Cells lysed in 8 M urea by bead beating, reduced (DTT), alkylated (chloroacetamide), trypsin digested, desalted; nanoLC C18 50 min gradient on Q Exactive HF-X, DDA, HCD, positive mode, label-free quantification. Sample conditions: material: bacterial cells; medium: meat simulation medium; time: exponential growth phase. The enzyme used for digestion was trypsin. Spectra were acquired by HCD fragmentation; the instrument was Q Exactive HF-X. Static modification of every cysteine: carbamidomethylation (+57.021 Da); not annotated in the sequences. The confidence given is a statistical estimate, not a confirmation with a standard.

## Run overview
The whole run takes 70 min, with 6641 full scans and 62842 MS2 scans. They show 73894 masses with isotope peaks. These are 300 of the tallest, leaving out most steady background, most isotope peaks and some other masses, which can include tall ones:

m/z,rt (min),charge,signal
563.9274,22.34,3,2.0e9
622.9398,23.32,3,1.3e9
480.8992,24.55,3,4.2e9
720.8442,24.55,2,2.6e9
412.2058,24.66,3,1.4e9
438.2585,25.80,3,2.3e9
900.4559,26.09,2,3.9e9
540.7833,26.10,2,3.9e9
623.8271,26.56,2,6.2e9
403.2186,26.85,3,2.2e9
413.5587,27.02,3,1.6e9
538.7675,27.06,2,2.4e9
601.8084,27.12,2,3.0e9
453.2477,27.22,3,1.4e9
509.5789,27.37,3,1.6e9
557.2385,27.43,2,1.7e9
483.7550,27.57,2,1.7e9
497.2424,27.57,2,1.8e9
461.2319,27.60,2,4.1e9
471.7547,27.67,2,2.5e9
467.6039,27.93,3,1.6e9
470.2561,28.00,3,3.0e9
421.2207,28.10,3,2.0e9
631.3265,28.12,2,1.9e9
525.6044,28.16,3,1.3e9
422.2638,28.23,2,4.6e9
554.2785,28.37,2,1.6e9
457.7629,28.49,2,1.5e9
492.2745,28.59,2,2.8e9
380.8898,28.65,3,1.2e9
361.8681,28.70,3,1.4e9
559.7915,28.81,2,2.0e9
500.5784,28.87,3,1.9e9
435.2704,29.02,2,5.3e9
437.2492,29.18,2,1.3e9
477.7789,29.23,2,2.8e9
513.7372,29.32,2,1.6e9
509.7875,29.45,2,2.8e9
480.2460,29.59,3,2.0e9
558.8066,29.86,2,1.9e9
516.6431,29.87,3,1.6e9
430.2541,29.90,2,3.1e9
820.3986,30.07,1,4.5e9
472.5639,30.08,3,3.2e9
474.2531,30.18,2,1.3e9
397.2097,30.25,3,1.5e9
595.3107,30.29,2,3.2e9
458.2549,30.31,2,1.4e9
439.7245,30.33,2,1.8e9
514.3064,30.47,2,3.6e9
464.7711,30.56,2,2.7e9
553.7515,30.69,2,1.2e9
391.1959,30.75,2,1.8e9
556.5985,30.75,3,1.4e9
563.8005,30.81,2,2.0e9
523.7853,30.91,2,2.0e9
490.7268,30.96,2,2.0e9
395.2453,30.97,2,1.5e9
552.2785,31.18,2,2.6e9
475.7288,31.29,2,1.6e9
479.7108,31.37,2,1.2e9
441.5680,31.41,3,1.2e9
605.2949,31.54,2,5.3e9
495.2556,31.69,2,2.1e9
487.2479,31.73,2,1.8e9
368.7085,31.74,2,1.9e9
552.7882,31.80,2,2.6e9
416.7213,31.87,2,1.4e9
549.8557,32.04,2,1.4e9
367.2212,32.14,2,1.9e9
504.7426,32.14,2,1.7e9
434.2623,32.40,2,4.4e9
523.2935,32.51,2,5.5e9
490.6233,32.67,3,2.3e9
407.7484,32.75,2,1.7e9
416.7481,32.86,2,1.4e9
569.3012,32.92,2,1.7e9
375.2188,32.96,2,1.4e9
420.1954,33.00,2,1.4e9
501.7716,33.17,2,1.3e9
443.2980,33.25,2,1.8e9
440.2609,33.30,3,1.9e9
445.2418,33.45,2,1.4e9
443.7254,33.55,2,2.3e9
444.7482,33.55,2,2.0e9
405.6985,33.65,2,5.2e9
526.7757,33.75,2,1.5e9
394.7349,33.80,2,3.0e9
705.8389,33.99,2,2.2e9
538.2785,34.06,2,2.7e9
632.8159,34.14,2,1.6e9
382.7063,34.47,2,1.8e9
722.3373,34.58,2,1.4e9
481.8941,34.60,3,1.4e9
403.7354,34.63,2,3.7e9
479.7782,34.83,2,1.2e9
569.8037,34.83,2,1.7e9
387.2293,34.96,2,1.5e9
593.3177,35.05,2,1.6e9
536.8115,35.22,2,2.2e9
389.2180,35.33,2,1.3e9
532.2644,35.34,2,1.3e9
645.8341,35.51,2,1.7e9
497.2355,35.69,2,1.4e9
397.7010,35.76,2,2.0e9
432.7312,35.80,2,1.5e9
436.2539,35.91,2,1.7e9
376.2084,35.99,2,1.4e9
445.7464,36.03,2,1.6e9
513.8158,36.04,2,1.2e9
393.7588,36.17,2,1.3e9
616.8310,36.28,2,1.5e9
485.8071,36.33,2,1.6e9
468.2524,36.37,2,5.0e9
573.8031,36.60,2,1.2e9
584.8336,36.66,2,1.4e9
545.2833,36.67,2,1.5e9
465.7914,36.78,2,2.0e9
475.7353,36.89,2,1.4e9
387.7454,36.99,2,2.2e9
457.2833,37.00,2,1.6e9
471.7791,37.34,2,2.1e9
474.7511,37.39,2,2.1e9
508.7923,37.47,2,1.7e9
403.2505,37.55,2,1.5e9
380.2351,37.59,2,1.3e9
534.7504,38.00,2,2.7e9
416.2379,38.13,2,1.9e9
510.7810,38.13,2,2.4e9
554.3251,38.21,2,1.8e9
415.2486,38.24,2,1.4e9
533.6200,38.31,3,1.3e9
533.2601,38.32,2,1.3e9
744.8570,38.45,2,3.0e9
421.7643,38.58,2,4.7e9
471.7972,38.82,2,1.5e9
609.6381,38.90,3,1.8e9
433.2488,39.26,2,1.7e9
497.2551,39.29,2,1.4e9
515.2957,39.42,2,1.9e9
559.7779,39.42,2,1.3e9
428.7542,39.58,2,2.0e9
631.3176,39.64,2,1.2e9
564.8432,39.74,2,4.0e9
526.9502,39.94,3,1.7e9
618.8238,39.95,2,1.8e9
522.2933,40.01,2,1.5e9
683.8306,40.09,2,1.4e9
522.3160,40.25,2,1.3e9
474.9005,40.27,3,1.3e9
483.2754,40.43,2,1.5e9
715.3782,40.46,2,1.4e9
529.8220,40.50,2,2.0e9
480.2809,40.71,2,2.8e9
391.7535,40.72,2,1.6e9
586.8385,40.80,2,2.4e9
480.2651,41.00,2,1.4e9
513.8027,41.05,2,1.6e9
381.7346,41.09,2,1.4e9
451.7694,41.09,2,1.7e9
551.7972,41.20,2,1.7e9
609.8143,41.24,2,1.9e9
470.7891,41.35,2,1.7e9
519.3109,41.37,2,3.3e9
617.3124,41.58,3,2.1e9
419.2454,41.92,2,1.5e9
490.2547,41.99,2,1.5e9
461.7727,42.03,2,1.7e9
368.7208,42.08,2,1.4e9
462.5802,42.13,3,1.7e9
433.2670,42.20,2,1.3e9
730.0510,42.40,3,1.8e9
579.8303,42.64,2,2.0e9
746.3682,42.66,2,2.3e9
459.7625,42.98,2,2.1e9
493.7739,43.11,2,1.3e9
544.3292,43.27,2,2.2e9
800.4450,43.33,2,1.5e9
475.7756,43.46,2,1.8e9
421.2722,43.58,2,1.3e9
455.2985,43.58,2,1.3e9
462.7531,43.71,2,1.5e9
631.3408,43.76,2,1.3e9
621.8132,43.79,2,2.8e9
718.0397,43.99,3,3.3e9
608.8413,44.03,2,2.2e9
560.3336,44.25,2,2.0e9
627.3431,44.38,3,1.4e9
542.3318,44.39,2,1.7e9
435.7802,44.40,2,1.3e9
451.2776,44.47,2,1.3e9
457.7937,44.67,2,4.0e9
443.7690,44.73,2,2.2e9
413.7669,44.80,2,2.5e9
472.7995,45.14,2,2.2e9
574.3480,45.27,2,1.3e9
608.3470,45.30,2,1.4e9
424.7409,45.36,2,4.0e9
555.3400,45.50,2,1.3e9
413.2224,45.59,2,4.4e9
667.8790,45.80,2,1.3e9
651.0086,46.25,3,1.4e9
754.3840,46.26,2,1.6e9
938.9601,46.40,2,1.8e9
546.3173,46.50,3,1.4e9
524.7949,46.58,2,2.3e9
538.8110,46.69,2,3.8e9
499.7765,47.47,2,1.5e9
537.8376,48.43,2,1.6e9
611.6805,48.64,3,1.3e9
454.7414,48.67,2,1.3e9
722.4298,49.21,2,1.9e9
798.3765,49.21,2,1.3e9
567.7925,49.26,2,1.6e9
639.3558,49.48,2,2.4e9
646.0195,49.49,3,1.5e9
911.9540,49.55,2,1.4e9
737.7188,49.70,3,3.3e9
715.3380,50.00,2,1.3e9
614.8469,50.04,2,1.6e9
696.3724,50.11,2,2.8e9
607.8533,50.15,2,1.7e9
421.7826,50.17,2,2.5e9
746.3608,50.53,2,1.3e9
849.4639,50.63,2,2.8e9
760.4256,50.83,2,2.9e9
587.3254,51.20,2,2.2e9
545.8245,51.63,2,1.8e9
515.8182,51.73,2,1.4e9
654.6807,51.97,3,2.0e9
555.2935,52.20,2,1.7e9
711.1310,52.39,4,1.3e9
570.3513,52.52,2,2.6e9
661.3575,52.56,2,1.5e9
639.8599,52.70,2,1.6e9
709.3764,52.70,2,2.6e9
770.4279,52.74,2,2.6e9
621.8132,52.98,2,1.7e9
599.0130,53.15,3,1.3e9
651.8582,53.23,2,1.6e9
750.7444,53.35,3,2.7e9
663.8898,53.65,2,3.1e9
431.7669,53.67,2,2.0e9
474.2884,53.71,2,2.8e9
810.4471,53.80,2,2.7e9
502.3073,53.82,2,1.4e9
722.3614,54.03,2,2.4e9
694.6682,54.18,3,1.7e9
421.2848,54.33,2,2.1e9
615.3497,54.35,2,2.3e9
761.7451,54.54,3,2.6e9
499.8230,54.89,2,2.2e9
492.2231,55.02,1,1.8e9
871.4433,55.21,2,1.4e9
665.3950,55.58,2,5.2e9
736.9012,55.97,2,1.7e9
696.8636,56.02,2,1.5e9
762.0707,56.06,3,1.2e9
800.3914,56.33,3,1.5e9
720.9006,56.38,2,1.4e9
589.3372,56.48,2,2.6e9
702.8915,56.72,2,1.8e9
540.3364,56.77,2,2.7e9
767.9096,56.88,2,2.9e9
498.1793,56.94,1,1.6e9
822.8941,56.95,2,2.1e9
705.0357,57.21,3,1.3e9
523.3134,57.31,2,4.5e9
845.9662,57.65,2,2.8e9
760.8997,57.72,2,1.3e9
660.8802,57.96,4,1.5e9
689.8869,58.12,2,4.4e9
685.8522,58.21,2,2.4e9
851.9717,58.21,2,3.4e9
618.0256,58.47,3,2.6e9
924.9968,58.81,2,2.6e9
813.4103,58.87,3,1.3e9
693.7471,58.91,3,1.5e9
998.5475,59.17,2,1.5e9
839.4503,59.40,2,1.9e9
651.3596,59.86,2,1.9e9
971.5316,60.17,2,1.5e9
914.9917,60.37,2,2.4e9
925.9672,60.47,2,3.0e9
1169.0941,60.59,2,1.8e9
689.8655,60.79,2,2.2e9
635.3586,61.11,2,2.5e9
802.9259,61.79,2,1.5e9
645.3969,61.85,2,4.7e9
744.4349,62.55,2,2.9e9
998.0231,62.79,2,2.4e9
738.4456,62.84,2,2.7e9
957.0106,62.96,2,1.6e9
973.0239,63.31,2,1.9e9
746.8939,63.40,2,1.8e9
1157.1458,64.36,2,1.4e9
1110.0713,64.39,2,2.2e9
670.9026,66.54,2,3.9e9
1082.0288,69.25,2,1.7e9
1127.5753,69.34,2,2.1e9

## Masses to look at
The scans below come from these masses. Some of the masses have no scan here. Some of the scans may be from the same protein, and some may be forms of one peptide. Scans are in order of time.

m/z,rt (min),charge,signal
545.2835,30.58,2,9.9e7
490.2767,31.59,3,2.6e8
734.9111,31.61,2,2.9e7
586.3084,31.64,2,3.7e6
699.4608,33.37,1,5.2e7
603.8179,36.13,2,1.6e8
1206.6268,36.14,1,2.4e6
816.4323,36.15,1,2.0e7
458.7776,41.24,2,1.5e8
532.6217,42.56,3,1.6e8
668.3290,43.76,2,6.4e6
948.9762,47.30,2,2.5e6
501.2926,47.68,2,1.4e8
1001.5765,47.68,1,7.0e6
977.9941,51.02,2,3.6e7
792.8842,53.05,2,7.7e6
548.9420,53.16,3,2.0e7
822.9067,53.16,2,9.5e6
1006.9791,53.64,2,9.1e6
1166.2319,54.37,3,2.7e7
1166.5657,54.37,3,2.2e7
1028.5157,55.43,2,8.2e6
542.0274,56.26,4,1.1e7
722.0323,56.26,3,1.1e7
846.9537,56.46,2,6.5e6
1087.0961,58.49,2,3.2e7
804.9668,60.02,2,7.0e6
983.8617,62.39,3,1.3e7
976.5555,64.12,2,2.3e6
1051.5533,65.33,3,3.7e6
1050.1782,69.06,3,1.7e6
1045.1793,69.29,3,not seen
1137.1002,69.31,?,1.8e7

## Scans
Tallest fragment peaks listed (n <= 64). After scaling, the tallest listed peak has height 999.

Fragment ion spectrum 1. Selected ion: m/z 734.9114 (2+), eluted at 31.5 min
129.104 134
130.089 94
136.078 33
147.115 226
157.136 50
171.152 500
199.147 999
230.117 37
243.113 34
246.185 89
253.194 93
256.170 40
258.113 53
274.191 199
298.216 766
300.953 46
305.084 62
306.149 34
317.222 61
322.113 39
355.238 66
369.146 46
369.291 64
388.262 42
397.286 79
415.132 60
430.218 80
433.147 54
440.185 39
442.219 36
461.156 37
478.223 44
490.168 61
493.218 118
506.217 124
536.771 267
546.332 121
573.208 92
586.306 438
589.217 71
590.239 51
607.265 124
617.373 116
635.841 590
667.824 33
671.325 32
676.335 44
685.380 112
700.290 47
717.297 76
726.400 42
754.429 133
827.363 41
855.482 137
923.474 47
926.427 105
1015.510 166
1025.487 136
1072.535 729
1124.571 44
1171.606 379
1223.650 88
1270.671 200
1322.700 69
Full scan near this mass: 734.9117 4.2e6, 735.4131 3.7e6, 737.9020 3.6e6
Proposed peptide: VVVVGCTHAGTAAVK [very strong, 99%]
Explained peaks:
- y1-H2O, 129.104
- y1-NH3, 130.089
- y1, 147.115
- a2, 171.152
- b2, 199.147
- internal AGT, 230.117
- y2, 246.185
- internal VVG, 256.170
- b3, 298.216
- y3, 317.222
- internal VVVG, 355.238
- a4, 369.291
- y4, 388.262
- b4, 397.286
- y11++, 536.771
- y6, 546.332
- y12++, 586.306
- y7, 617.373
- y13++, 635.841
- y14++, 685.380
- parent-NH3++, 726.400
- y8, 754.429
- y9, 855.482
- y10, 1015.510
- y11, 1072.535
- y12, 1171.606
- y13, 1270.671
- b14, 1322.700

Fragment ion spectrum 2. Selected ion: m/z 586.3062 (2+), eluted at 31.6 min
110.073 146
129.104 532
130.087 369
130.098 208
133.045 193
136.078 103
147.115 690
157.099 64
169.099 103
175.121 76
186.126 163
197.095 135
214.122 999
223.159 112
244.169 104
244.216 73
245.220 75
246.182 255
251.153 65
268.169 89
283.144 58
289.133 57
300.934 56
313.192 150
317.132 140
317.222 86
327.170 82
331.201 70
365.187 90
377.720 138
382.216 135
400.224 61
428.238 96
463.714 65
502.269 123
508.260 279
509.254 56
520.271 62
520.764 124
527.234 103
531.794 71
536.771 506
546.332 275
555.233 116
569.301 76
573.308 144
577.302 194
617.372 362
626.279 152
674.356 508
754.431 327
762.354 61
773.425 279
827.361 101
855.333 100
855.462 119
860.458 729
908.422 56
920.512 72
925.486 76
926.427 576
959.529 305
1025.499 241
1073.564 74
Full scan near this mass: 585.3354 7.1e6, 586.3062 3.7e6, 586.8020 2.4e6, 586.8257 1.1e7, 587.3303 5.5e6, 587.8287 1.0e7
Compared with scan 1, this peptide measures about 297.21 Da lighter. The two peak together, so the shorter may have broken off the longer in the ion source. Shared peaks include that scan's y1, y2, y3, y6, y7, y8 and y11++. Shifted by that mass: scan 1's b14 to 1025.499 (b11 here).
Proposed peptide: VGCTHAGTAAVK [very strong, 99%]
Explained peaks:
- imm H, 110.073
- a2, 129.104
- y1-NH3, 130.087
- imm C(cam), 133.045
- y1, 147.115
- b2, 157.099
- y2, 246.182
- a3, 289.133
- b3, 317.132
- y3, 317.222
- y8++, 377.720
- b10++, 463.714
- y10++, 508.260
- y11++, 536.771
- y6, 546.332
- parent-H2O++, 577.302
- y7, 617.372
- b6, 626.279
- y8, 754.431
- b10-H2O, 908.422
- b10, 926.427
- b11, 1025.499

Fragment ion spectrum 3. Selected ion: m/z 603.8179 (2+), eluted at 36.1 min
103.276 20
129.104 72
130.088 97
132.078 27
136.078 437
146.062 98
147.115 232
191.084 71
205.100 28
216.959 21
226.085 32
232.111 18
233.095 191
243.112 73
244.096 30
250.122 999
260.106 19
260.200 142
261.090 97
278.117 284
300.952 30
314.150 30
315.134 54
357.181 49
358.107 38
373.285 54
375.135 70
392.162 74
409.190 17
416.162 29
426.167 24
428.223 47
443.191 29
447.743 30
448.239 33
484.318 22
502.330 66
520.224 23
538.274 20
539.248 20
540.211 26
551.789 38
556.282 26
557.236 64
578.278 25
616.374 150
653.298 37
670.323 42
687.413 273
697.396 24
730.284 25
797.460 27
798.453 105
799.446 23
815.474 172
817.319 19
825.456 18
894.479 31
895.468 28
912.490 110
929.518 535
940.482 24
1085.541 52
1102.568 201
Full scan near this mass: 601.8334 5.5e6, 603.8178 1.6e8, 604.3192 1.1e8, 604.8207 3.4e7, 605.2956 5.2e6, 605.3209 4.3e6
Proposed peptide: NYNQANEIIK [very strong, 99%]
Explained peaks:
- y1-H2O, 129.104
- y1-NH3, 130.088
- imm Y, 136.078
- y1, 147.115
- internal NE-H2O, 226.085
- internal NQ, 243.112
- internal NE, 244.096
- a2, 250.122
- b2-H2O, 260.106
- y2, 260.200
- b2-NH3, 261.090
- b2, 278.117
- internal NQA, 314.150
- internal ANE, 315.134
- internal NEI, 357.181
- y3, 373.285
- b3-NH3, 375.135
- b3, 392.162
- y4-H2O, 484.318
- y4, 502.330
- b4, 520.224
- y5, 616.374
- y6, 687.413
- y7-H2O, 797.460
- y7-NH3, 798.453
- y7, 815.474
- b7-NH3, 817.319
- y8-NH3, 912.490
- y8, 929.518

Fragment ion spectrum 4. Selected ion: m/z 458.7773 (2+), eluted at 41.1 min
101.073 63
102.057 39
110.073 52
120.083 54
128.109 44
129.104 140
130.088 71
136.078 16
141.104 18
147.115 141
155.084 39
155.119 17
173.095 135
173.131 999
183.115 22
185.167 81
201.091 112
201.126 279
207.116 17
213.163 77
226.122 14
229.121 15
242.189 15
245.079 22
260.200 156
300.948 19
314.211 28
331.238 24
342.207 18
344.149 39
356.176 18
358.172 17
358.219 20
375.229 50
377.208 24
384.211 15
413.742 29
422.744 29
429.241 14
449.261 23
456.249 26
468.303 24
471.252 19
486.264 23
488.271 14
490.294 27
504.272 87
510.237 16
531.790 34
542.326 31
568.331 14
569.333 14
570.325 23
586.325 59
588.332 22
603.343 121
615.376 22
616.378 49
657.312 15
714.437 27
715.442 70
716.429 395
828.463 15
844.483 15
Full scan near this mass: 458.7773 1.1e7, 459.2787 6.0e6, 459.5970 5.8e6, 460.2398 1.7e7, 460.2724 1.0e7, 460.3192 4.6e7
Proposed peptide: TVLVEDIK [very strong, 99%]
Explained peaks:
- imm E, 102.057
- y1-H2O, 129.104
- y1-NH3, 130.088
- y1, 147.115
- a2, 173.131
- b2-H2O, 183.115
- internal VL-CO, 185.167
- b2, 201.126
- internal VL, 213.163
- internal VE, 229.121
- y2-H2O, 242.189
- internal ED, 245.079
- y2, 260.200
- b3, 314.211
- internal LVE, 342.207
- internal VED, 344.149
- y3, 375.229
- y4-H2O, 486.264
- y4, 504.272
- b5, 542.326
- y5, 603.343
- y6, 716.429

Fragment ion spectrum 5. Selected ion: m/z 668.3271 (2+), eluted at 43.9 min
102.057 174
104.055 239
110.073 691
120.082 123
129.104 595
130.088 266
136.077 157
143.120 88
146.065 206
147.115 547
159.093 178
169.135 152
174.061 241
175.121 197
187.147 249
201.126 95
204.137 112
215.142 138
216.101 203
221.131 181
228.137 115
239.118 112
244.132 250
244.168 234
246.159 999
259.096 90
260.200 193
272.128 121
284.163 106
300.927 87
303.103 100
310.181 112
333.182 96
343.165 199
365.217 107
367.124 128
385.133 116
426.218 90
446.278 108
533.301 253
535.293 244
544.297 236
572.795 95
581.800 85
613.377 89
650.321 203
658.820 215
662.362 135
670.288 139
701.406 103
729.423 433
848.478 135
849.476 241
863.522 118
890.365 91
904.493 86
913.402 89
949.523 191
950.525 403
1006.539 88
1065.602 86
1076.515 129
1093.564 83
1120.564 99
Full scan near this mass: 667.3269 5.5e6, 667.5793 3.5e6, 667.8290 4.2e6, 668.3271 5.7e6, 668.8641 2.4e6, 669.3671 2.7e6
Proposed peptide: (+42.01)-MEENKSEWLK [very strong, 99%]
Explained peaks:
- imm E, 102.057
- imm M, 104.055
- y1-H2O, 129.104
- y1-NH3, 130.088
- a1, 146.065
- y1, 147.115
- imm W, 159.093
- b1, 174.061
- y2, 260.200
- b2, 303.103
- y3, 446.278
- y9-H2O++, 572.795
- y9++, 581.800
- y5, 662.362
- b7, 890.365
- y7, 904.493
Probable second peptide in the scan: CSHTFNLLDAR, 2+, precursor 667.33. Ions: y1 175.121, y2 246.159, b3 385.133, y6 701.406, y7 848.478, y8 949.523

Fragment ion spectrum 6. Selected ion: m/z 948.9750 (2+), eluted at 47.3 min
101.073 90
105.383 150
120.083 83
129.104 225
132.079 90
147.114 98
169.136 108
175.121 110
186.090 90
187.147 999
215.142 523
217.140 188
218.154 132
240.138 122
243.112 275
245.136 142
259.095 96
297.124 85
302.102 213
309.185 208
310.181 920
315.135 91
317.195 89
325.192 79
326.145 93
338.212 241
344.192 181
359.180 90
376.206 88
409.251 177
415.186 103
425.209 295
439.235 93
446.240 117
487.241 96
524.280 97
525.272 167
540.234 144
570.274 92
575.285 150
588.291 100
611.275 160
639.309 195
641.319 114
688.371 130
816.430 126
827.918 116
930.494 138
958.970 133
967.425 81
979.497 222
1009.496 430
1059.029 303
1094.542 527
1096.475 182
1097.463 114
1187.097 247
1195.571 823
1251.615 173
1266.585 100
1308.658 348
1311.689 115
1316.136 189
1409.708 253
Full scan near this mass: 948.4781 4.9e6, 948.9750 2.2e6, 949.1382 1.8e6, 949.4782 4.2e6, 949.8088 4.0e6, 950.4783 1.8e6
Proposed peptide: LMNQTITDYQIEEAAR as its M+1 isotope [very strong, 99%]
Explained peaks:
- imm Q, 101.073
- y1, 175.121
- a2, 217.140
- b2, 245.136
- y3, 317.195
- b3, 359.180
- y4, 446.240
- b4, 487.241
- b5-H2O, 570.274
- y5, 575.285
- b5, 588.291
- y6, 688.371
- y7, 816.430
- y8, 979.497
- y10, 1195.571
- y11, 1308.658
- y12, 1409.708

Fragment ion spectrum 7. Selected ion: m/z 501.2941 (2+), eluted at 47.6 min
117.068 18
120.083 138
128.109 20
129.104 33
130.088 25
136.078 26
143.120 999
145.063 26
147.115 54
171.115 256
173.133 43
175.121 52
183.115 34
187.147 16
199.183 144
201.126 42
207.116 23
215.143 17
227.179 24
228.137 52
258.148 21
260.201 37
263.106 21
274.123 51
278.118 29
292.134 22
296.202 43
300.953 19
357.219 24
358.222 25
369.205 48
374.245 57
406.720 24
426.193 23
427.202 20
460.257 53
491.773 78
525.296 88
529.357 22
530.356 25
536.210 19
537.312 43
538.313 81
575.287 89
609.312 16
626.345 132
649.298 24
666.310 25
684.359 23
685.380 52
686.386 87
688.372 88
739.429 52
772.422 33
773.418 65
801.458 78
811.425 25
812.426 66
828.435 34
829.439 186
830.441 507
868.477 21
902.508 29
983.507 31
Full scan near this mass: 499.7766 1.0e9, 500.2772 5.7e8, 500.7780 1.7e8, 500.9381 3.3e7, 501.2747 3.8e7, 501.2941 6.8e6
Proposed peptide: VTLIDGLDR [strong, 90%]
Explained peaks:
- a2, 173.133
- y1, 175.121
- b2-H2O, 183.115
- b2, 201.126
- b3-H2O, 296.202
- y4, 460.257
- y5, 575.287
- y6, 688.372
- y7, 801.458
- y8, 902.508
Probable second peptide in the scan: GLGSFYNLK, 2+, precursor 499.78. Ions: y1 147.115, b2 171.115, b3 228.137, y2 260.201, y3 374.245, y4 537.312, y7 828.435

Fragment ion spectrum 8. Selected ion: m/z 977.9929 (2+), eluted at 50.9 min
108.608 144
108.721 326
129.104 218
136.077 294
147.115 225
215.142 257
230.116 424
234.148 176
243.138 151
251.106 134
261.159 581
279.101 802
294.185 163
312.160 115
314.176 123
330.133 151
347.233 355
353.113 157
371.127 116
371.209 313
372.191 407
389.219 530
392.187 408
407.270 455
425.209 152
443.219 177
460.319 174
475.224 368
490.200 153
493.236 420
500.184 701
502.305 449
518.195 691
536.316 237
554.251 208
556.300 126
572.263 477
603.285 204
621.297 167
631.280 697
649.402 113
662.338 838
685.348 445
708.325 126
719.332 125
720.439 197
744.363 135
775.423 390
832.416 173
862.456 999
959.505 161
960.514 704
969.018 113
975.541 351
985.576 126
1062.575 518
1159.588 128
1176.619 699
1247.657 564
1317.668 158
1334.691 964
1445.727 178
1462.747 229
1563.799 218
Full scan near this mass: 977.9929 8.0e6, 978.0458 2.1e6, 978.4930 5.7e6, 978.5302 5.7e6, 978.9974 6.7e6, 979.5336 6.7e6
Proposed peptide: YDITQSANSLSLCIQNK [very strong, 99%]
Explained peaks:
- y1-H2O, 129.104
- imm Y, 136.077
- y1, 147.115
- internal IT, 215.142
- internal TQ, 230.116
- a2, 251.106
- y2, 261.159
- b2, 279.101
- y3-H2O, 371.209
- y3-NH3, 372.191
- y3, 389.219
- b3, 392.187
- b4-H2O, 475.224
- b4, 493.236
- y4, 502.305
- b5-H2O, 603.285
- b5, 621.297
- y5, 662.338
- b6, 708.325
- y6, 775.423
- y7, 862.456
- y8, 975.541
- y9, 1062.575
- y10-NH3, 1159.588
- y10, 1176.619
- y11, 1247.657
- y12-NH3, 1317.668
- y12, 1334.691
- y13-NH3, 1445.727
- y13, 1462.747
- y14, 1563.799

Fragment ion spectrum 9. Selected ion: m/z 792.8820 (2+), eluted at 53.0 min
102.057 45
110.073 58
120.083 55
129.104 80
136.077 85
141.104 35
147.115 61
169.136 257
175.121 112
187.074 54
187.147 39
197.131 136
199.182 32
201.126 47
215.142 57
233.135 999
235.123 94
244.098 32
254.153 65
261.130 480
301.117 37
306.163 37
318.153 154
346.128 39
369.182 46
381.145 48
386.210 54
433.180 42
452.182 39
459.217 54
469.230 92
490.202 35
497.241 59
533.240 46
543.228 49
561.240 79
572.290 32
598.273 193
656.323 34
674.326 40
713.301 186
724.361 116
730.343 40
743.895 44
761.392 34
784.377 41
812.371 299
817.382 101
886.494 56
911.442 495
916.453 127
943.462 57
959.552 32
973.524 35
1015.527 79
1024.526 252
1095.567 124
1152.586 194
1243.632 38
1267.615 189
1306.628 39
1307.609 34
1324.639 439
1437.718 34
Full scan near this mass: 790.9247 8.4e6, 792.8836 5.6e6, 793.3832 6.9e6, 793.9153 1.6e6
Proposed peptide: M(+15.99)LGN(+0.98)GAIVVDEYMR [very strong, 99%]
Explained peaks:
- imm E, 102.057
- imm Y, 136.077
- y1, 175.121
- b2-CH4SO, 197.131
- a2, 233.135
- internal N(+0.98)GA, 244.098
- b3-CH4SO, 254.153
- b2, 261.130
- internal GN(+0.98)GA, 301.117
- y2, 306.163
- b3, 318.153
- b4-CH4SO, 369.182
- b4, 433.180
- y3, 469.230
- b5, 490.202
- b6-CH4SO, 497.241
- b6-H2O, 543.228
- b6, 561.240
- y4, 598.273
- b7, 674.326
- y5, 713.301
- parent-NH3++, 784.377
- y6, 812.371
- y7, 911.442
- y8, 1024.526
- y9, 1095.567
- y10, 1152.586
- y11, 1267.615
- y12-H2O, 1306.628
- y12-NH3, 1307.609
- y12, 1324.639
- y13, 1437.718

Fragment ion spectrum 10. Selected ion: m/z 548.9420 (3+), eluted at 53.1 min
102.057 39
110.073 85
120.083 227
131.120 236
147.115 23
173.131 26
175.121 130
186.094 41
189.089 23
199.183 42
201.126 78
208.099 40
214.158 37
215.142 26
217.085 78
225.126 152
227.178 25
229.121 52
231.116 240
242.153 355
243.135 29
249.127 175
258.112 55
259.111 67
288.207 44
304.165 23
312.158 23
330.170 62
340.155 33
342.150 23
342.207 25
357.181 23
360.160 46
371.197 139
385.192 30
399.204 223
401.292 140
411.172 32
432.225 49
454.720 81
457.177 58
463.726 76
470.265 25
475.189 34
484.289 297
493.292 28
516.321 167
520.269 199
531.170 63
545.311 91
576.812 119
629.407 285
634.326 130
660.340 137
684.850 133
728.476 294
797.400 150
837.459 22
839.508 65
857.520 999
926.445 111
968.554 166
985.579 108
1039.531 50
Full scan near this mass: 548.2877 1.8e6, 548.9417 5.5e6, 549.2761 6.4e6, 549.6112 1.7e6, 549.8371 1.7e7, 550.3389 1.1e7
Proposed peptide: EFTDILEHDLQER [very strong, 99%]
Explained peaks:
- a1, 102.057
- imm H, 110.073
- imm F, 120.083
- y1, 175.121
- a2, 249.127
- b2-H2O, 259.111
- y2, 304.165
- internal TDI-H2O, 312.158
- internal TDI, 330.170
- internal DIL, 342.207
- internal DLQ, 357.181
- b3-H2O, 360.160
- y6++, 399.204
- y3, 432.225
- y7-H2O++, 454.720
- y7++, 463.726
- b4-H2O, 475.189
- y8++, 520.269
- y4, 545.311
- y9++, 576.812
- y10++, 634.326
- y5, 660.340
- y11++, 684.850
- y6, 797.400
- y7, 926.445
- y8, 1039.531
Probable second peptide in the scan: IQEVLDIIR, 2+, precursor 549.84. Ions: b2 242.153, y2 288.207, b3 371.197, y3 401.292, b4 470.265, y4 516.321, y5 629.407, y6 728.476, y7 857.520, y8 985.579

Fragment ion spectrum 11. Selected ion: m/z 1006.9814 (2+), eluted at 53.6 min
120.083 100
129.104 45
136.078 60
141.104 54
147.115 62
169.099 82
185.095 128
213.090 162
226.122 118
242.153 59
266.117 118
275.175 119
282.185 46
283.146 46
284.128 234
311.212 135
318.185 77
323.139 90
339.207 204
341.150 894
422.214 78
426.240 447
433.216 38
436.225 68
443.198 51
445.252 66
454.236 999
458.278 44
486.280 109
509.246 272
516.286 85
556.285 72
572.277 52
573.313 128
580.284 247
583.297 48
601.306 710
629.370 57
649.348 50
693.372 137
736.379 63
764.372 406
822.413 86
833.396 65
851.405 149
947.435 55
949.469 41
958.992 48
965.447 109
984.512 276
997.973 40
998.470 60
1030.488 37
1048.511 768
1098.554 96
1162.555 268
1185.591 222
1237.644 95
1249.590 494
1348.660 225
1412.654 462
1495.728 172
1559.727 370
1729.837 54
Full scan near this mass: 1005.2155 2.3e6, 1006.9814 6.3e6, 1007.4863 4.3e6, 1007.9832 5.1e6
Proposed peptide: DPAGLFYSNPEELASM(+15.99)GAK [very strong, 99%]
Explained peaks:
- imm F, 120.083
- y1-H2O, 129.104
- imm Y, 136.078
- internal PA-CO, 141.104
- y1, 147.115
- internal PA, 169.099
- a2, 185.095
- b2, 213.090
- internal PAG, 226.122
- internal AGL, 242.153
- b3-H2O, 266.117
- y3, 275.175
- b3, 284.128
- internal GLF, 318.185
- b4-H2O, 323.139
- internal PAGL, 339.207
- b4, 341.150
- y4, 422.214
- a5, 426.240
- b5-H2O, 436.225
- b5, 454.236
- internal PAGLF, 486.280
- y5, 509.246
- y6-CH4SO, 516.286
- a6, 573.313
- y6, 580.284
- b6-H2O, 583.297
- b6, 601.306
- y7-CH4SO, 629.370
- y7, 693.372
- a7, 736.379
- b7, 764.372
- y8, 822.413
- b8-H2O, 833.396
- b8, 851.405
- b9-H2O, 947.435
- y18++, 949.469
- b9, 965.447
- y10-CH4SO, 984.512
- parent-H2O++, 997.973
- parent-NH3++, 998.470
- y10, 1048.511
- y11-CH4SO, 1098.554
- y11, 1162.555
- y12-CH4SO, 1185.591
- y12, 1249.590
- y13-CH4SO, 1348.660
- y13, 1412.654
- y14-CH4SO, 1495.728
- y14, 1559.727
- y16, 1729.837

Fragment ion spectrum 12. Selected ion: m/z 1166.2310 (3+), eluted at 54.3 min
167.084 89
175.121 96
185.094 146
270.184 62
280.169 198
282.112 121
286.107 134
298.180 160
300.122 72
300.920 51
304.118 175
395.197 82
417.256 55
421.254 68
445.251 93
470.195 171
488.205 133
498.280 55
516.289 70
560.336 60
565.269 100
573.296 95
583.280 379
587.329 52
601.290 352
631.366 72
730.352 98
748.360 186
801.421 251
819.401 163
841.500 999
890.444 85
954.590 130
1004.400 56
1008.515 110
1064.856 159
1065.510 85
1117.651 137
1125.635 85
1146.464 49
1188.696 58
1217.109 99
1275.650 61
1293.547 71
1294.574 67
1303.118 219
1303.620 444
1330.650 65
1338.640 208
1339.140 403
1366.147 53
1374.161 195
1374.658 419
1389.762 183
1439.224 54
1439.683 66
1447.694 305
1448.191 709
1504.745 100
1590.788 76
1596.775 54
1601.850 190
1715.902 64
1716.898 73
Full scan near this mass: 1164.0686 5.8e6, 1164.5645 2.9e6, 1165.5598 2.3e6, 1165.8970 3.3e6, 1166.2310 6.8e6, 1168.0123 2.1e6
Proposed peptide: TSDEAIFAAGDSCAVHYNPTGGSAYIPLATNAVR [weak, 60%]
Explained peaks:
- y1, 175.121
- b3-H2O, 286.107
- b3, 304.118
- y8++, 421.254
- internal AYIP, 445.251
- y6, 631.366
- y8, 841.500
- y9, 954.590
- y10, 1117.651
- y11, 1188.696
- y14, 1389.762

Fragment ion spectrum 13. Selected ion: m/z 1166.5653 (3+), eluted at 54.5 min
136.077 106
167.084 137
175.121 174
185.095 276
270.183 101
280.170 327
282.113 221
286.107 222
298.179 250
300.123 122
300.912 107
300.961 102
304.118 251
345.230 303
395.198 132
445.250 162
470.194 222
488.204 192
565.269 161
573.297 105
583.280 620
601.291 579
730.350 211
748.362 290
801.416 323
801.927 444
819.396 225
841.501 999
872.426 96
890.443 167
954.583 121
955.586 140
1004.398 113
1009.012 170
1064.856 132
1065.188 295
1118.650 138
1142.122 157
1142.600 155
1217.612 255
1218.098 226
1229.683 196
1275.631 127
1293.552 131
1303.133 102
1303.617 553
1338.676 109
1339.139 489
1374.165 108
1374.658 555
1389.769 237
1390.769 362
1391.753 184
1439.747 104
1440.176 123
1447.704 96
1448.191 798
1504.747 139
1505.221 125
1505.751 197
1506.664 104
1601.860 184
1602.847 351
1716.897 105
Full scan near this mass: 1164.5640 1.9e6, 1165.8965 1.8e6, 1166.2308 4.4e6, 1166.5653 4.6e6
Proposed peptide: TSDEAIFAAGDSCAVHYN(+0.98)PTGGSAYIPLATNAVR [very weak, 30%]; else TSDEAIFAAGDSCAVHYNPTGGSAYIPLATNAVR as its M+1 isotope [very weak, 30%]
Explained peaks for the leading candidate:
- imm Y, 136.077
- y1, 175.121
- b3-H2O, 286.107
- b3, 304.118
- y3, 345.230
- y8, 841.501
- y9, 954.583
- y9 isotope, 955.586
- y14, 1389.769
- y14 isotope, 1390.769

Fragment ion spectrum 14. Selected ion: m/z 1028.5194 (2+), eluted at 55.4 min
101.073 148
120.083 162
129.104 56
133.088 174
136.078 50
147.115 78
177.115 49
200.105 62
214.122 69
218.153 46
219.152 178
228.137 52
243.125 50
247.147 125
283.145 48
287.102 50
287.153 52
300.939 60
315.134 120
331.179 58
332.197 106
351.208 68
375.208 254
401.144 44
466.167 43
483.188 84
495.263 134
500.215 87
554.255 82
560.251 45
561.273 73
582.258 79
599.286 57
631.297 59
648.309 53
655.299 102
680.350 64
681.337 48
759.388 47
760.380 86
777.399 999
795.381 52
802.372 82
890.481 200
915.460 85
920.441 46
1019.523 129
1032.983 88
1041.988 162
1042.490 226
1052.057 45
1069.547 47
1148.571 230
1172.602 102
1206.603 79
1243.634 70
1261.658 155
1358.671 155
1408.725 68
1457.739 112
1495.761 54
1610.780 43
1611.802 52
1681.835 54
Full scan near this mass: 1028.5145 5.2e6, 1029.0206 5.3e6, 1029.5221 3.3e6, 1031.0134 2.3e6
Proposed peptide: FVQADSFIEELPGQYNAK [very strong, 99%]
Explained peaks:
- imm Q, 101.073
- imm F, 120.083
- y1-H2O, 129.104
- imm Y, 136.078
- y1, 147.115
- internal QA, 200.105
- y2, 218.153
- a2, 219.152
- internal VQ, 228.137
- b2, 247.147
- internal PGQ, 283.145
- internal QAD, 315.134
- y3, 332.197
- b3, 375.208
- y4, 495.263
- internal PGQYN, 560.251
- b5, 561.273
- b6, 648.309
- y6, 680.350
- y7-NH3, 760.380
- y7, 777.399
- b7, 795.381
- y8, 890.481
- y9, 1019.523
- y10, 1148.571
- y11-H2O, 1243.634
- y11, 1261.658
- b12-H2O, 1358.671
- y12, 1408.725
- y13, 1495.761
- y14, 1610.780
- y15, 1681.835

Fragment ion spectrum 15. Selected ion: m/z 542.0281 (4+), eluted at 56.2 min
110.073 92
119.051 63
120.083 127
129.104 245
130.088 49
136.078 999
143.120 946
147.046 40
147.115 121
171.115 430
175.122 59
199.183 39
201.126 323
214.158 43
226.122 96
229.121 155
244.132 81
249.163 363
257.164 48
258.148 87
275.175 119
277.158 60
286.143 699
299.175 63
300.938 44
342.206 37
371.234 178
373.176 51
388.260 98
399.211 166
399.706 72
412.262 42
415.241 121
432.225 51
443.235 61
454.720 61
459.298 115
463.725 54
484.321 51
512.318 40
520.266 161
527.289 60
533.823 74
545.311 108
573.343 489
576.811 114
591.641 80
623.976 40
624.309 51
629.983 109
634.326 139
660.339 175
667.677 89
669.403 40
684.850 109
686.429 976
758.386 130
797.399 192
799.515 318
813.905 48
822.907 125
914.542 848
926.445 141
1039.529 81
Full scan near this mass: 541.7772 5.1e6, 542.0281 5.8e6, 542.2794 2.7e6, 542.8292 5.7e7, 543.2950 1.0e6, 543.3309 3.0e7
Proposed peptide: YLDKEFTDILEHDLQER as its M+1 isotope [very strong, 99%]
Explained peaks:
- imm H, 110.073
- imm F, 120.083
- imm Y, 136.078
- y1, 175.122
- a2, 249.163
- b2, 277.158
- internal DIL, 342.206
- internal DKE, 373.176
- y3, 432.225
- y7-H2O++, 454.720
- y7++, 463.725
- y8++, 520.266
- y4, 545.311
- y9++, 576.811
- y14+++, 591.641
- y15+++, 629.983
- y10++, 634.326
- y5, 660.339
- y16+++, 667.677
- y11++, 684.850
- y12++, 758.386
- y6, 797.399
- y13-H2O++, 813.905
- y13++, 822.907
- y7, 926.445
- y8, 1039.529

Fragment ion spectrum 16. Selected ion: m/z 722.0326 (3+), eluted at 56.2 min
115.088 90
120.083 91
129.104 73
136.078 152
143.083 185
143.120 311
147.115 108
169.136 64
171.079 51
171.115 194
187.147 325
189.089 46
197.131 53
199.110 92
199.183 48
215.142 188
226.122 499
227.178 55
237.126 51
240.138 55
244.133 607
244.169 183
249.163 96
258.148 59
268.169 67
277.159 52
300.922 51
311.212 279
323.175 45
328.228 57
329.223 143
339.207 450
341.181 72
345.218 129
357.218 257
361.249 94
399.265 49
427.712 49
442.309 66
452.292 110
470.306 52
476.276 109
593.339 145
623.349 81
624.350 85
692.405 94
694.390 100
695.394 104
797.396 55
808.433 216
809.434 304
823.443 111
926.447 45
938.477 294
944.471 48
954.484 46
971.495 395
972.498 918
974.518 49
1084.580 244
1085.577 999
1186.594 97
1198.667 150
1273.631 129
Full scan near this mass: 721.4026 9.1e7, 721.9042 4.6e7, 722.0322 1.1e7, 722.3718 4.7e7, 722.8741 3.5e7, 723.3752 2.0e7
Against scan 10, the neutral mass is about 519.27 Da heavier. Shared peaks include that scan's y6 and y7. Shifted by that mass, divided by the ion's charge: that scan's y11++ to 944.471 (y15++ here).
Proposed peptide: YLDKEFTDILEHDLQER [weak, 60%]
Explained peaks:
- imm F, 120.083
- imm Y, 136.078
- a2, 249.163
- b2, 277.159
- y6, 797.396
- y7, 926.447
- y15++, 944.471

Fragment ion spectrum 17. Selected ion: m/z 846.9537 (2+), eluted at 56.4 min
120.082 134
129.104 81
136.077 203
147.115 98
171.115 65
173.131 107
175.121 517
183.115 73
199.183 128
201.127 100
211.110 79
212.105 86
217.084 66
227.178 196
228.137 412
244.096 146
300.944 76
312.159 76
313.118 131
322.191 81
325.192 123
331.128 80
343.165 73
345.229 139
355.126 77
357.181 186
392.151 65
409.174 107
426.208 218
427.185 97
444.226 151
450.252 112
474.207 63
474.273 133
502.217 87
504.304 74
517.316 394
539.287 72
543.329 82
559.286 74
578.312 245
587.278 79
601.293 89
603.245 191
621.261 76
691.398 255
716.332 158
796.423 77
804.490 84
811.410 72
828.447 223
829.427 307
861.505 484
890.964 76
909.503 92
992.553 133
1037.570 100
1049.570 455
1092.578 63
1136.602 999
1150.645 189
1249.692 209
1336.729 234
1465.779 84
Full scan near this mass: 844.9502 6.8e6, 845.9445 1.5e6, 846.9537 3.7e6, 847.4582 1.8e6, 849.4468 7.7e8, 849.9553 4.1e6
Proposed peptide: LNESISGMGIIQQFR [very strong, 99%]
Explained peaks:
- imm F, 120.082
- internal GI, 171.115
- internal SI-CO, 173.131
- y1, 175.121
- internal SI-H2O, 183.115
- internal II-CO, 199.183
- internal SI, 201.127
- b2-NH3, 211.110
- internal ES, 217.084
- internal II, 227.178
- b2, 228.137
- internal NE, 244.096
- internal NES-H2O, 313.118
- y2, 322.191
- internal NES, 331.128
- b3, 357.181
- b4-H2O, 426.208
- b4-NH3, 427.185
- y3, 450.252
- b5-H2O, 539.287
- y4, 578.312
- y5, 691.398
- y6, 804.490
- y7, 861.505
- y8, 992.553
- y9, 1049.570
- y10, 1136.602
- y11, 1249.692
- y12, 1336.729
- y13, 1465.779

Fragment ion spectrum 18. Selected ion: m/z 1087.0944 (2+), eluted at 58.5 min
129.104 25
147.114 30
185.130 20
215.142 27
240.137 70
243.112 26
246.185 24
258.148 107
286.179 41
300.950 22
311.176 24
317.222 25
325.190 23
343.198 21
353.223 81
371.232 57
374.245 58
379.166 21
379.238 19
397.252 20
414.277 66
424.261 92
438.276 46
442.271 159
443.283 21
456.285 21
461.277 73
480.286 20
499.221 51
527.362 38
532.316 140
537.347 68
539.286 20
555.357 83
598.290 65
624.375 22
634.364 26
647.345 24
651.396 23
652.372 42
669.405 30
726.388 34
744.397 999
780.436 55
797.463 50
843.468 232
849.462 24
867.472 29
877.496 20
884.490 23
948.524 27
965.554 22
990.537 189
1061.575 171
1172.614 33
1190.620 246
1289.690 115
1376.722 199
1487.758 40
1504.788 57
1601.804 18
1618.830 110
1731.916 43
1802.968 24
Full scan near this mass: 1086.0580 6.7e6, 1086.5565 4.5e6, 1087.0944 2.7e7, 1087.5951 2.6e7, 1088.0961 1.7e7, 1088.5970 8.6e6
Proposed peptide: GVTLALNQSVEAFVPDASGAVK [very strong, 99%]
Explained peaks:
- a2, 129.104
- y1, 147.114
- internal LA, 185.130
- internal TL, 215.142
- b3-H2O, 240.137
- internal NQ, 243.112
- y2, 246.185
- b3, 258.148
- internal TLA, 286.179
- y3, 317.222
- b4-H2O, 353.223
- b4, 371.232
- y4, 374.245
- a5, 414.277
- b5-H2O, 424.261
- b5, 442.271
- y5, 461.277
- internal PDASGA, 499.221
- a6, 527.362
- y6, 532.316
- b6-H2O, 537.347
- b6, 555.357
- y7, 647.345
- b7-H2O, 651.396
- b7-NH3, 652.372
- b7, 669.405
- y8-H2O, 726.388
- y8, 744.397
- b8-NH3, 780.436
- b8, 797.463
- y9, 843.468
- b9-NH3, 867.472
- b9, 884.490
- b10-H2O, 965.554
- y10, 990.537
- y11, 1061.575
- y12-H2O, 1172.614
- y12, 1190.620
- y13, 1289.690
- y14, 1376.722
- y15-NH3, 1487.758
- y15, 1504.788
- y16-NH3, 1601.804
- y16, 1618.830
- y17, 1731.916

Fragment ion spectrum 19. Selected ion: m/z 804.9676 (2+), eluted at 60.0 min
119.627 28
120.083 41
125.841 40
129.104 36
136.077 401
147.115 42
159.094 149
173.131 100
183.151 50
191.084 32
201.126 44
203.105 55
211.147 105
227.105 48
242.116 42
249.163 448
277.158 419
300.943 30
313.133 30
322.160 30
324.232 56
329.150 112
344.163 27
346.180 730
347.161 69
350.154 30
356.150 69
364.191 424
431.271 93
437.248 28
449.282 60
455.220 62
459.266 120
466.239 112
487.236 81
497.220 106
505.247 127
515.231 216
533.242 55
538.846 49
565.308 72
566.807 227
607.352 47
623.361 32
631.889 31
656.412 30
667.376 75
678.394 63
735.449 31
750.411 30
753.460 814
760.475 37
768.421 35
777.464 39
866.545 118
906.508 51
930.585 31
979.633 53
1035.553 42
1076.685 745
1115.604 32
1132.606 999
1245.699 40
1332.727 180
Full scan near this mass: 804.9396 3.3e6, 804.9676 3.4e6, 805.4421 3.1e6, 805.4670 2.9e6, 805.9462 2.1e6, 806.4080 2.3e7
Proposed peptide: TTGSWPIIPPIEGIK [very strong, 99%]
Explained peaks:
- y1-H2O, 129.104
- y1, 147.115
- imm W, 159.094
- b2, 203.105
- b3-H2O, 242.116
- internal PII, 324.232
- b4-H2O, 329.150
- b4, 347.161
- internal PPIE, 437.248
- a5, 505.247
- b5-H2O, 515.231
- b5, 533.242
- y10++, 538.846
- internal PPIEGI, 607.352
- y11++, 631.889
- y6, 656.412
- y7-H2O, 735.449
- y7, 753.460
- y8, 866.545
- y9, 979.633
- y10, 1076.685

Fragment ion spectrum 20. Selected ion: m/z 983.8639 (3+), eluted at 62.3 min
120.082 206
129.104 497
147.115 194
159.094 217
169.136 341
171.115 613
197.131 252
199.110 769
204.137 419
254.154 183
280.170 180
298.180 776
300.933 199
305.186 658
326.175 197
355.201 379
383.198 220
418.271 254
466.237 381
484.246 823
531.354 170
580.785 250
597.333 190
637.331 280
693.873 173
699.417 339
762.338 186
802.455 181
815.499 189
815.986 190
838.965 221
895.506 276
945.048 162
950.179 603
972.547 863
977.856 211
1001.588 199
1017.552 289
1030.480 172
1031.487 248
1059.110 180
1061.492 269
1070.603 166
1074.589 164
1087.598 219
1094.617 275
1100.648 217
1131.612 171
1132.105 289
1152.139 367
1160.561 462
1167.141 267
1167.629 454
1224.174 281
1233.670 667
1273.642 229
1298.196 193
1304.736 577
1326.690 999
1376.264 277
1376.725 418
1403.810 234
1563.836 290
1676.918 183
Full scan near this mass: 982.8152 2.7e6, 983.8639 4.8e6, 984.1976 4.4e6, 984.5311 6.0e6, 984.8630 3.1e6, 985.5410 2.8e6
Proposed peptide: TPVGEYDADLVILCVGFKPNTELLTGK [very strong, 99%]
Explained peaks:
- imm F, 120.082
- y1-H2O, 129.104
- y1, 147.115
- internal PV-CO, 169.136
- a2, 171.115
- internal PV, 197.131
- b2, 199.110
- y2, 204.137
- internal PVG, 254.154
- b3-H2O, 280.170
- b3, 298.180
- y3, 305.186
- b4, 355.201
- internal PVGE, 383.198
- y4, 418.271
- b5-H2O, 466.237
- b5, 484.246
- y5, 531.354
- b7, 762.338
- y15++, 838.965
- y16++, 895.506
- y17++, 945.048
- y26+++, 950.179
- y9, 972.547
- parent-H2O+++, 977.856
- y18++, 1001.588
- y19++, 1059.110
- b10, 1061.492
- y20++, 1094.617
- y10, 1100.648
- y21++, 1152.139
- b11, 1160.561
- y22++, 1233.670
- b12, 1273.642
- y23++, 1298.196
- y12, 1304.736
- y24++, 1326.690
- y13, 1403.810
- y14, 1563.836
- y15, 1676.918

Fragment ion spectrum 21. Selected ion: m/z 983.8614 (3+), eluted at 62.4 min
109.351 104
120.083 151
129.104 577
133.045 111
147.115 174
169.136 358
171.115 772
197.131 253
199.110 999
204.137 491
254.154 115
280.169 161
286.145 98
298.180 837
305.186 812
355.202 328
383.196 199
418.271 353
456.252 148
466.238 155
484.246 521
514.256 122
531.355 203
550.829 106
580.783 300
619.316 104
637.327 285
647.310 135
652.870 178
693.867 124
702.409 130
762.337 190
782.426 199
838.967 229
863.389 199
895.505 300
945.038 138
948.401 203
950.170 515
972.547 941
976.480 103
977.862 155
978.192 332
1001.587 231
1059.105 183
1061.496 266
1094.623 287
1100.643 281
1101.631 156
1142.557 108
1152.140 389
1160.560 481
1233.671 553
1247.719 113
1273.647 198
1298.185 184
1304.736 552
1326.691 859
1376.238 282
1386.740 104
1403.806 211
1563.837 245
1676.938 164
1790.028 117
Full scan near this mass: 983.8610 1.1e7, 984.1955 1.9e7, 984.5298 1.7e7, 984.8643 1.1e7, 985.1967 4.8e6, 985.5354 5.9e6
The same precursor as scan 20 and at about the same time. The peaks in common include that scan's y18++, y19++, y20++, y21++, y22++, y23++, y24++ and y26+++.
Proposed peptide: TPVGEYDADLVILCVGFKPNTELLTGK [strong, 95%]
Explained peaks:
- imm F, 120.083
- y1-H2O, 129.104
- imm C(cam), 133.045
- y1, 147.115
- internal PV-CO, 169.136
- a2, 171.115
- internal PV, 197.131
- b2, 199.110
- y2, 204.137
- internal PVG, 254.154
- b3-H2O, 280.169
- internal VGE, 286.145
- b3, 298.180
- y3, 305.186
- b4, 355.202
- internal PVGE, 383.196
- y4, 418.271
- a5, 456.252
- b5-H2O, 466.238
- b5, 484.246
- y5, 531.355
- y10++, 550.829
- a6, 619.316
- b6, 647.310
- y12++, 652.870
- y13++, 702.409
- b7, 762.337
- y14++, 782.426
- y15++, 838.967
- y16++, 895.505
- y17++, 945.038
- b9, 948.401
- y26+++, 950.170
- y9, 972.547
- parent-H2O+++, 977.862
- parent-NH3+++, 978.192
- y18++, 1001.587
- y19++, 1059.105
- b10, 1061.496
- y20++, 1094.623
- y10, 1100.643
- b11-H2O, 1142.557
- y21++, 1152.140
- b11, 1160.560
- y22++, 1233.671
- y11, 1247.719
- b12, 1273.647
- y23++, 1298.185
- y12, 1304.736
- y24++, 1326.691
- y25++, 1376.238
- b13, 1386.740
- y13, 1403.806
- y14, 1563.837
- y15, 1676.938
- y16, 1790.028

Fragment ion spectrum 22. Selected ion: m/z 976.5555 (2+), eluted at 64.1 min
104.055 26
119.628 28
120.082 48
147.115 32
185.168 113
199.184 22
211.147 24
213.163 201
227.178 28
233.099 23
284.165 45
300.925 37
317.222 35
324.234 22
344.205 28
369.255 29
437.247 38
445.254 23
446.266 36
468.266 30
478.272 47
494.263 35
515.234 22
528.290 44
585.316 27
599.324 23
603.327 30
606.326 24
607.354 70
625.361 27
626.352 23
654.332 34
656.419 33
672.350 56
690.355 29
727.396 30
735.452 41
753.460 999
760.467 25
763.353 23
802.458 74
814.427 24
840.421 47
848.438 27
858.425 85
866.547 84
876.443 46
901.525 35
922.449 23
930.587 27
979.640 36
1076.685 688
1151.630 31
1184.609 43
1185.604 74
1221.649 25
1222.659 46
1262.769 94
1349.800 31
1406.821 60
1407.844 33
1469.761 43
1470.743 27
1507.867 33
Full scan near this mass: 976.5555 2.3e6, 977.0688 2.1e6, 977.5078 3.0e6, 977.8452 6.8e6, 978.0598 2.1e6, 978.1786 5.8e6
Compared with scan 19, this peptide measures about 343.18 Da heavier. The peaks in common include scan 19's y1, y7, y8, y9 and y10.
Proposed peptide: LVMTTGSWPIIPPIEGIK [strong, 90%]
Explained peaks:
- imm M, 104.055
- y1, 147.115
- a2, 185.168
- internal II-CO, 199.184
- internal PI, 211.147
- b2, 213.163
- internal II, 227.178
- internal MT, 233.099
- y3, 317.222
- internal PII, 324.234
- b3, 344.205
- internal PPIE, 437.247
- b4, 445.254
- y4, 446.266
- b5-H2O, 528.290
- b6-H2O, 585.316
- b6, 603.327
- internal PPIEGI, 607.354
- b7-H2O, 672.350
- b7, 690.355
- y7-H2O, 735.452
- y7, 753.460
- b8-H2O, 858.425
- y8, 866.547
- b8, 876.443
- y9, 979.640
- y10, 1076.685
- y11, 1262.769
- y12, 1349.800
- y13, 1406.821
- y14, 1507.867

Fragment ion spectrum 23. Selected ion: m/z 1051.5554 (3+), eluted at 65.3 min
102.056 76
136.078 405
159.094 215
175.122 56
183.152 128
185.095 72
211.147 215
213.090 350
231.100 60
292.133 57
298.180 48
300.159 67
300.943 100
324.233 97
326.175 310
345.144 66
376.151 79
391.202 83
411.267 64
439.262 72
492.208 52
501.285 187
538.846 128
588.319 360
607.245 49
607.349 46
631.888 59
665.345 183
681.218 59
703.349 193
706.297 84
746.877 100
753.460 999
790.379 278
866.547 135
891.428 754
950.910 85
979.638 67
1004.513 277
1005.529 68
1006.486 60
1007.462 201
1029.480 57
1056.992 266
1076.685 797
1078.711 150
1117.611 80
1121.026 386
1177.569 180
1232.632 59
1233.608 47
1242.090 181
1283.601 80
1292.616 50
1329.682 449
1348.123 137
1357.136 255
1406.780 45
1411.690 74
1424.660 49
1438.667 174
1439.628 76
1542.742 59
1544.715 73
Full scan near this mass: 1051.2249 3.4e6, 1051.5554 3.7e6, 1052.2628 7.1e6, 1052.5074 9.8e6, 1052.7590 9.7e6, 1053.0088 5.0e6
Proposed peptide: SGEAFDVSYDKLVMTTGSWPIIPPIEGIK as its M+2 isotope [strong, 90%]
Explained peaks:
- imm E, 102.056
- imm Y, 136.078
- imm W, 159.094
- internal IEG, 300.159
- internal PII, 324.233
- b4, 345.144
- y10++, 538.846
- b6, 607.245
- internal PPIEGI, 607.349
- y11++, 631.888
- y7, 753.460
- y8, 866.547
- y9, 979.638
- b19-NH3++, 1029.480
- y10, 1076.685
- b13, 1411.690
- b14, 1542.742

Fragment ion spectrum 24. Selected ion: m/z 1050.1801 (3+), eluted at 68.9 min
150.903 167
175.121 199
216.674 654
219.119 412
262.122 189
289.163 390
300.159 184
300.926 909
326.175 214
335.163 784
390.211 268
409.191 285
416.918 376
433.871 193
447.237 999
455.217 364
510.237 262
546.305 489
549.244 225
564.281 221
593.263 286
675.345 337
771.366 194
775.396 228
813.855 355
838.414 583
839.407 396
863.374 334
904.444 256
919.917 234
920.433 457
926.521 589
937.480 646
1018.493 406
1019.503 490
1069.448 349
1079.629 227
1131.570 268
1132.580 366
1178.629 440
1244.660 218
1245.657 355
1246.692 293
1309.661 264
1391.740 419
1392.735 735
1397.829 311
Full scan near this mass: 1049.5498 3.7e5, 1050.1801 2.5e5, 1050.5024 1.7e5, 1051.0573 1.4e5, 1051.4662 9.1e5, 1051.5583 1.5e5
Proposed peptide: DNYRPEFM(+15.99)PTTEEVLMQLVYEVGTNR as its M+1 isotope [very strong, 99%]
Explained peaks:
- y1, 175.121
- y2, 289.163
- internal PTT, 300.159
- y3, 390.211
- y4, 447.237
- y5, 546.305
- b4, 549.244
- y6, 675.345
- b13++, 813.855
- y7, 838.414
- b14++, 863.374
- b15++, 919.917
- y8-NH3, 920.433
- y8, 937.480
- b8, 1069.448
- y10, 1178.629
- y11, 1309.661

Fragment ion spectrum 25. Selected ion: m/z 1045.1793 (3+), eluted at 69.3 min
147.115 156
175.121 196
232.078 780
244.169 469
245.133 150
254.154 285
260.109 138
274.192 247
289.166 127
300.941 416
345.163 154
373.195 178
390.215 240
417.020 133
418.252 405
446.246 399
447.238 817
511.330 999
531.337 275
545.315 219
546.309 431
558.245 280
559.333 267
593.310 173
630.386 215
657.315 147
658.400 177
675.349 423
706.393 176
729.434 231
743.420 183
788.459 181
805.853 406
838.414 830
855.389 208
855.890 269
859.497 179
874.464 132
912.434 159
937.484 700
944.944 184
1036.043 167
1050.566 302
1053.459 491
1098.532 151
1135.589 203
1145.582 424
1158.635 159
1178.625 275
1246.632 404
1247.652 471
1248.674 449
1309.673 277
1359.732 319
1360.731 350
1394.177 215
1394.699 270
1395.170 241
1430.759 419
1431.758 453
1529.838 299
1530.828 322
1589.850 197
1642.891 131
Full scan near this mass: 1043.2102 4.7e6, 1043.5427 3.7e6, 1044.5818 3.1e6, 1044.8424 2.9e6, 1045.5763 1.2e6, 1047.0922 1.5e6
Proposed peptide: DNYRPEFMPTTEEVLMQLVYEVGTNR as its M+2 isotope [very strong, 99%]
Explained peaks:
- y1, 175.121
- y2, 289.166
- internal LMQ, 373.195
- y3, 390.215
- y4, 447.238
- y5, 546.309
- internal PTTEE, 558.245
- internal PTTEEV, 657.315
- y6, 675.349
- b13++, 805.853
- y7, 838.414
- b14++, 855.389
- b14++ isotope, 855.890
- y8, 937.484
- y9, 1050.566
- b8, 1053.459
- y10, 1178.625
- y11, 1309.673

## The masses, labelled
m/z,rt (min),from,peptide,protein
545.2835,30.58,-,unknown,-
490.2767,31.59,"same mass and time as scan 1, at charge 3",VVVVGCTHAGTAAVK,FAD-dependent oxidoreductase (A0AAW9JV79)
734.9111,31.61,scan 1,VVVVGCTHAGTAAVK,FAD-dependent oxidoreductase (A0AAW9JV79)
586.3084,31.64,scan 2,VGCTHAGTAAVK,FAD-dependent oxidoreductase (A0AAW9JV79)
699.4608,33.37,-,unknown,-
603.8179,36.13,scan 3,NYNQANEIIK,FAD-dependent oxidoreductase (A0AAW9JV79)
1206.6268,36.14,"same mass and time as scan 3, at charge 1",NYNQANEIIK,FAD-dependent oxidoreductase (A0AAW9JV79)
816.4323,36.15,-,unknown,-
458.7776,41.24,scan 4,TVLVEDIK,FAD-dependent oxidoreductase (A0AAW9JV79)
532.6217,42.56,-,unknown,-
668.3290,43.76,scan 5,(+42.01)-MEENKSEWLK,ABC transporter ATP-binding protein (A0AAW9K797)
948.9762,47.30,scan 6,LMNQTITDYQIEEAAR as its M+1 isotope,ABC transporter ATP-binding protein (A0AAW9K797)
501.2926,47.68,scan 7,VTLIDGLDR,FAD-dependent oxidoreductase (A0AAW9JV79)
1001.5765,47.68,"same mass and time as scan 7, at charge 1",VTLIDGLDR,FAD-dependent oxidoreductase (A0AAW9JV79)
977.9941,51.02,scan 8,YDITQSANSLSLCIQNK,FAD-dependent oxidoreductase (A0AAW9JV79)
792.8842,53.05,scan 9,M(+15.99)LGN(+0.98)GAIVVDEYMR,FAD-dependent oxidoreductase (A0AAW9JV79)
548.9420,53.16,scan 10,EFTDILEHDLQER,FAD-dependent oxidoreductase (A0AAW9JV79)
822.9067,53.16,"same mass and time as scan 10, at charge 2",EFTDILEHDLQER,FAD-dependent oxidoreductase (A0AAW9JV79)
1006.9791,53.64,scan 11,DPAGLFYSNPEELASM(+15.99)GAK,FAD-dependent oxidoreductase (A0AAW9JV79)
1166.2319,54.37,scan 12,TSDEAIFAAGDSCAVHYNPTGGSAYIPLATNAVR (uncertain),"a variant or close relative of FAD-dependent oxidoreductase (A0AAW9JV79), if the peptide is right"
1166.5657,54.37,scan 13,TSDEAIFAAGDSCAVHYN(+0.98)PTGGSAYIPLATNAVR (only a guess),"a variant or close relative of FAD-dependent oxidoreductase (A0AAW9JV79), if the peptide is right"
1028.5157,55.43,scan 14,FVQADSFIEELPGQYNAK,ABC transporter ATP-binding protein (A0AAW9K797)
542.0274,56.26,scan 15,YLDKEFTDILEHDLQER as its M+1 isotope,FAD-dependent oxidoreductase (A0AAW9JV79)
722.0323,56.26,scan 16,YLDKEFTDILEHDLQER (uncertain),"FAD-dependent oxidoreductase (A0AAW9JV79), if the peptide is right"
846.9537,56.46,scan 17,LNESISGMGIIQQFR,ABC transporter ATP-binding protein (A0AAW9K797)
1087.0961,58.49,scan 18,GVTLALNQSVEAFVPDASGAVK,FAD-dependent oxidoreductase (A0AAW9JV79)
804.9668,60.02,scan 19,TTGSWPIIPPIEGIK,FAD-dependent oxidoreductase (A0AAW9JV79)
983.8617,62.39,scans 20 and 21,TPVGEYDADLVILCVGFKPNTELLTGK,FAD-dependent oxidoreductase (A0AAW9JV79)
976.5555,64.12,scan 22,LVMTTGSWPIIPPIEGIK,FAD-dependent oxidoreductase (A0AAW9JV79)
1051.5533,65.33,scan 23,SGEAFDVSYDKLVMTTGSWPIIPPIEGIK as its M+2 isotope,FAD-dependent oxidoreductase (A0AAW9JV79)
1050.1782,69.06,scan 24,DNYRPEFM(+15.99)PTTEEVLMQLVYEVGTNR as its M+1 isotope,FAD-dependent oxidoreductase (A0AAW9JV79)
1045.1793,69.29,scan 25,DNYRPEFMPTTEEVLMQLVYEVGTNR as its M+2 isotope,FAD-dependent oxidoreductase (A0AAW9JV79)
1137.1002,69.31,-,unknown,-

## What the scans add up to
- Scans 1, 2, 3, 4, 7, 8, 9, 10, 11, 15, 18, 19, 20, 21, 22, 23, 24 and 25: 16 peptides of FAD-dependent oxidoreductase (RAK27_07505, A0AAW9JV79). These scans cover residues 3-17, 54-72, 88-124, 133-142, 173-181, 186-224, 228-254, 257-270, 360-385 and 395-411 of its 451 residues. Scans 12, 13 and 16 may belong here too.
- Scans 5, 6, 14 and 17: 4 peptides of ABC transporter ATP-binding protein (RAK27_05745, A0AAW9K797). These scans cover residues 1-10, 216-230 and 450-483 of its 596 residues.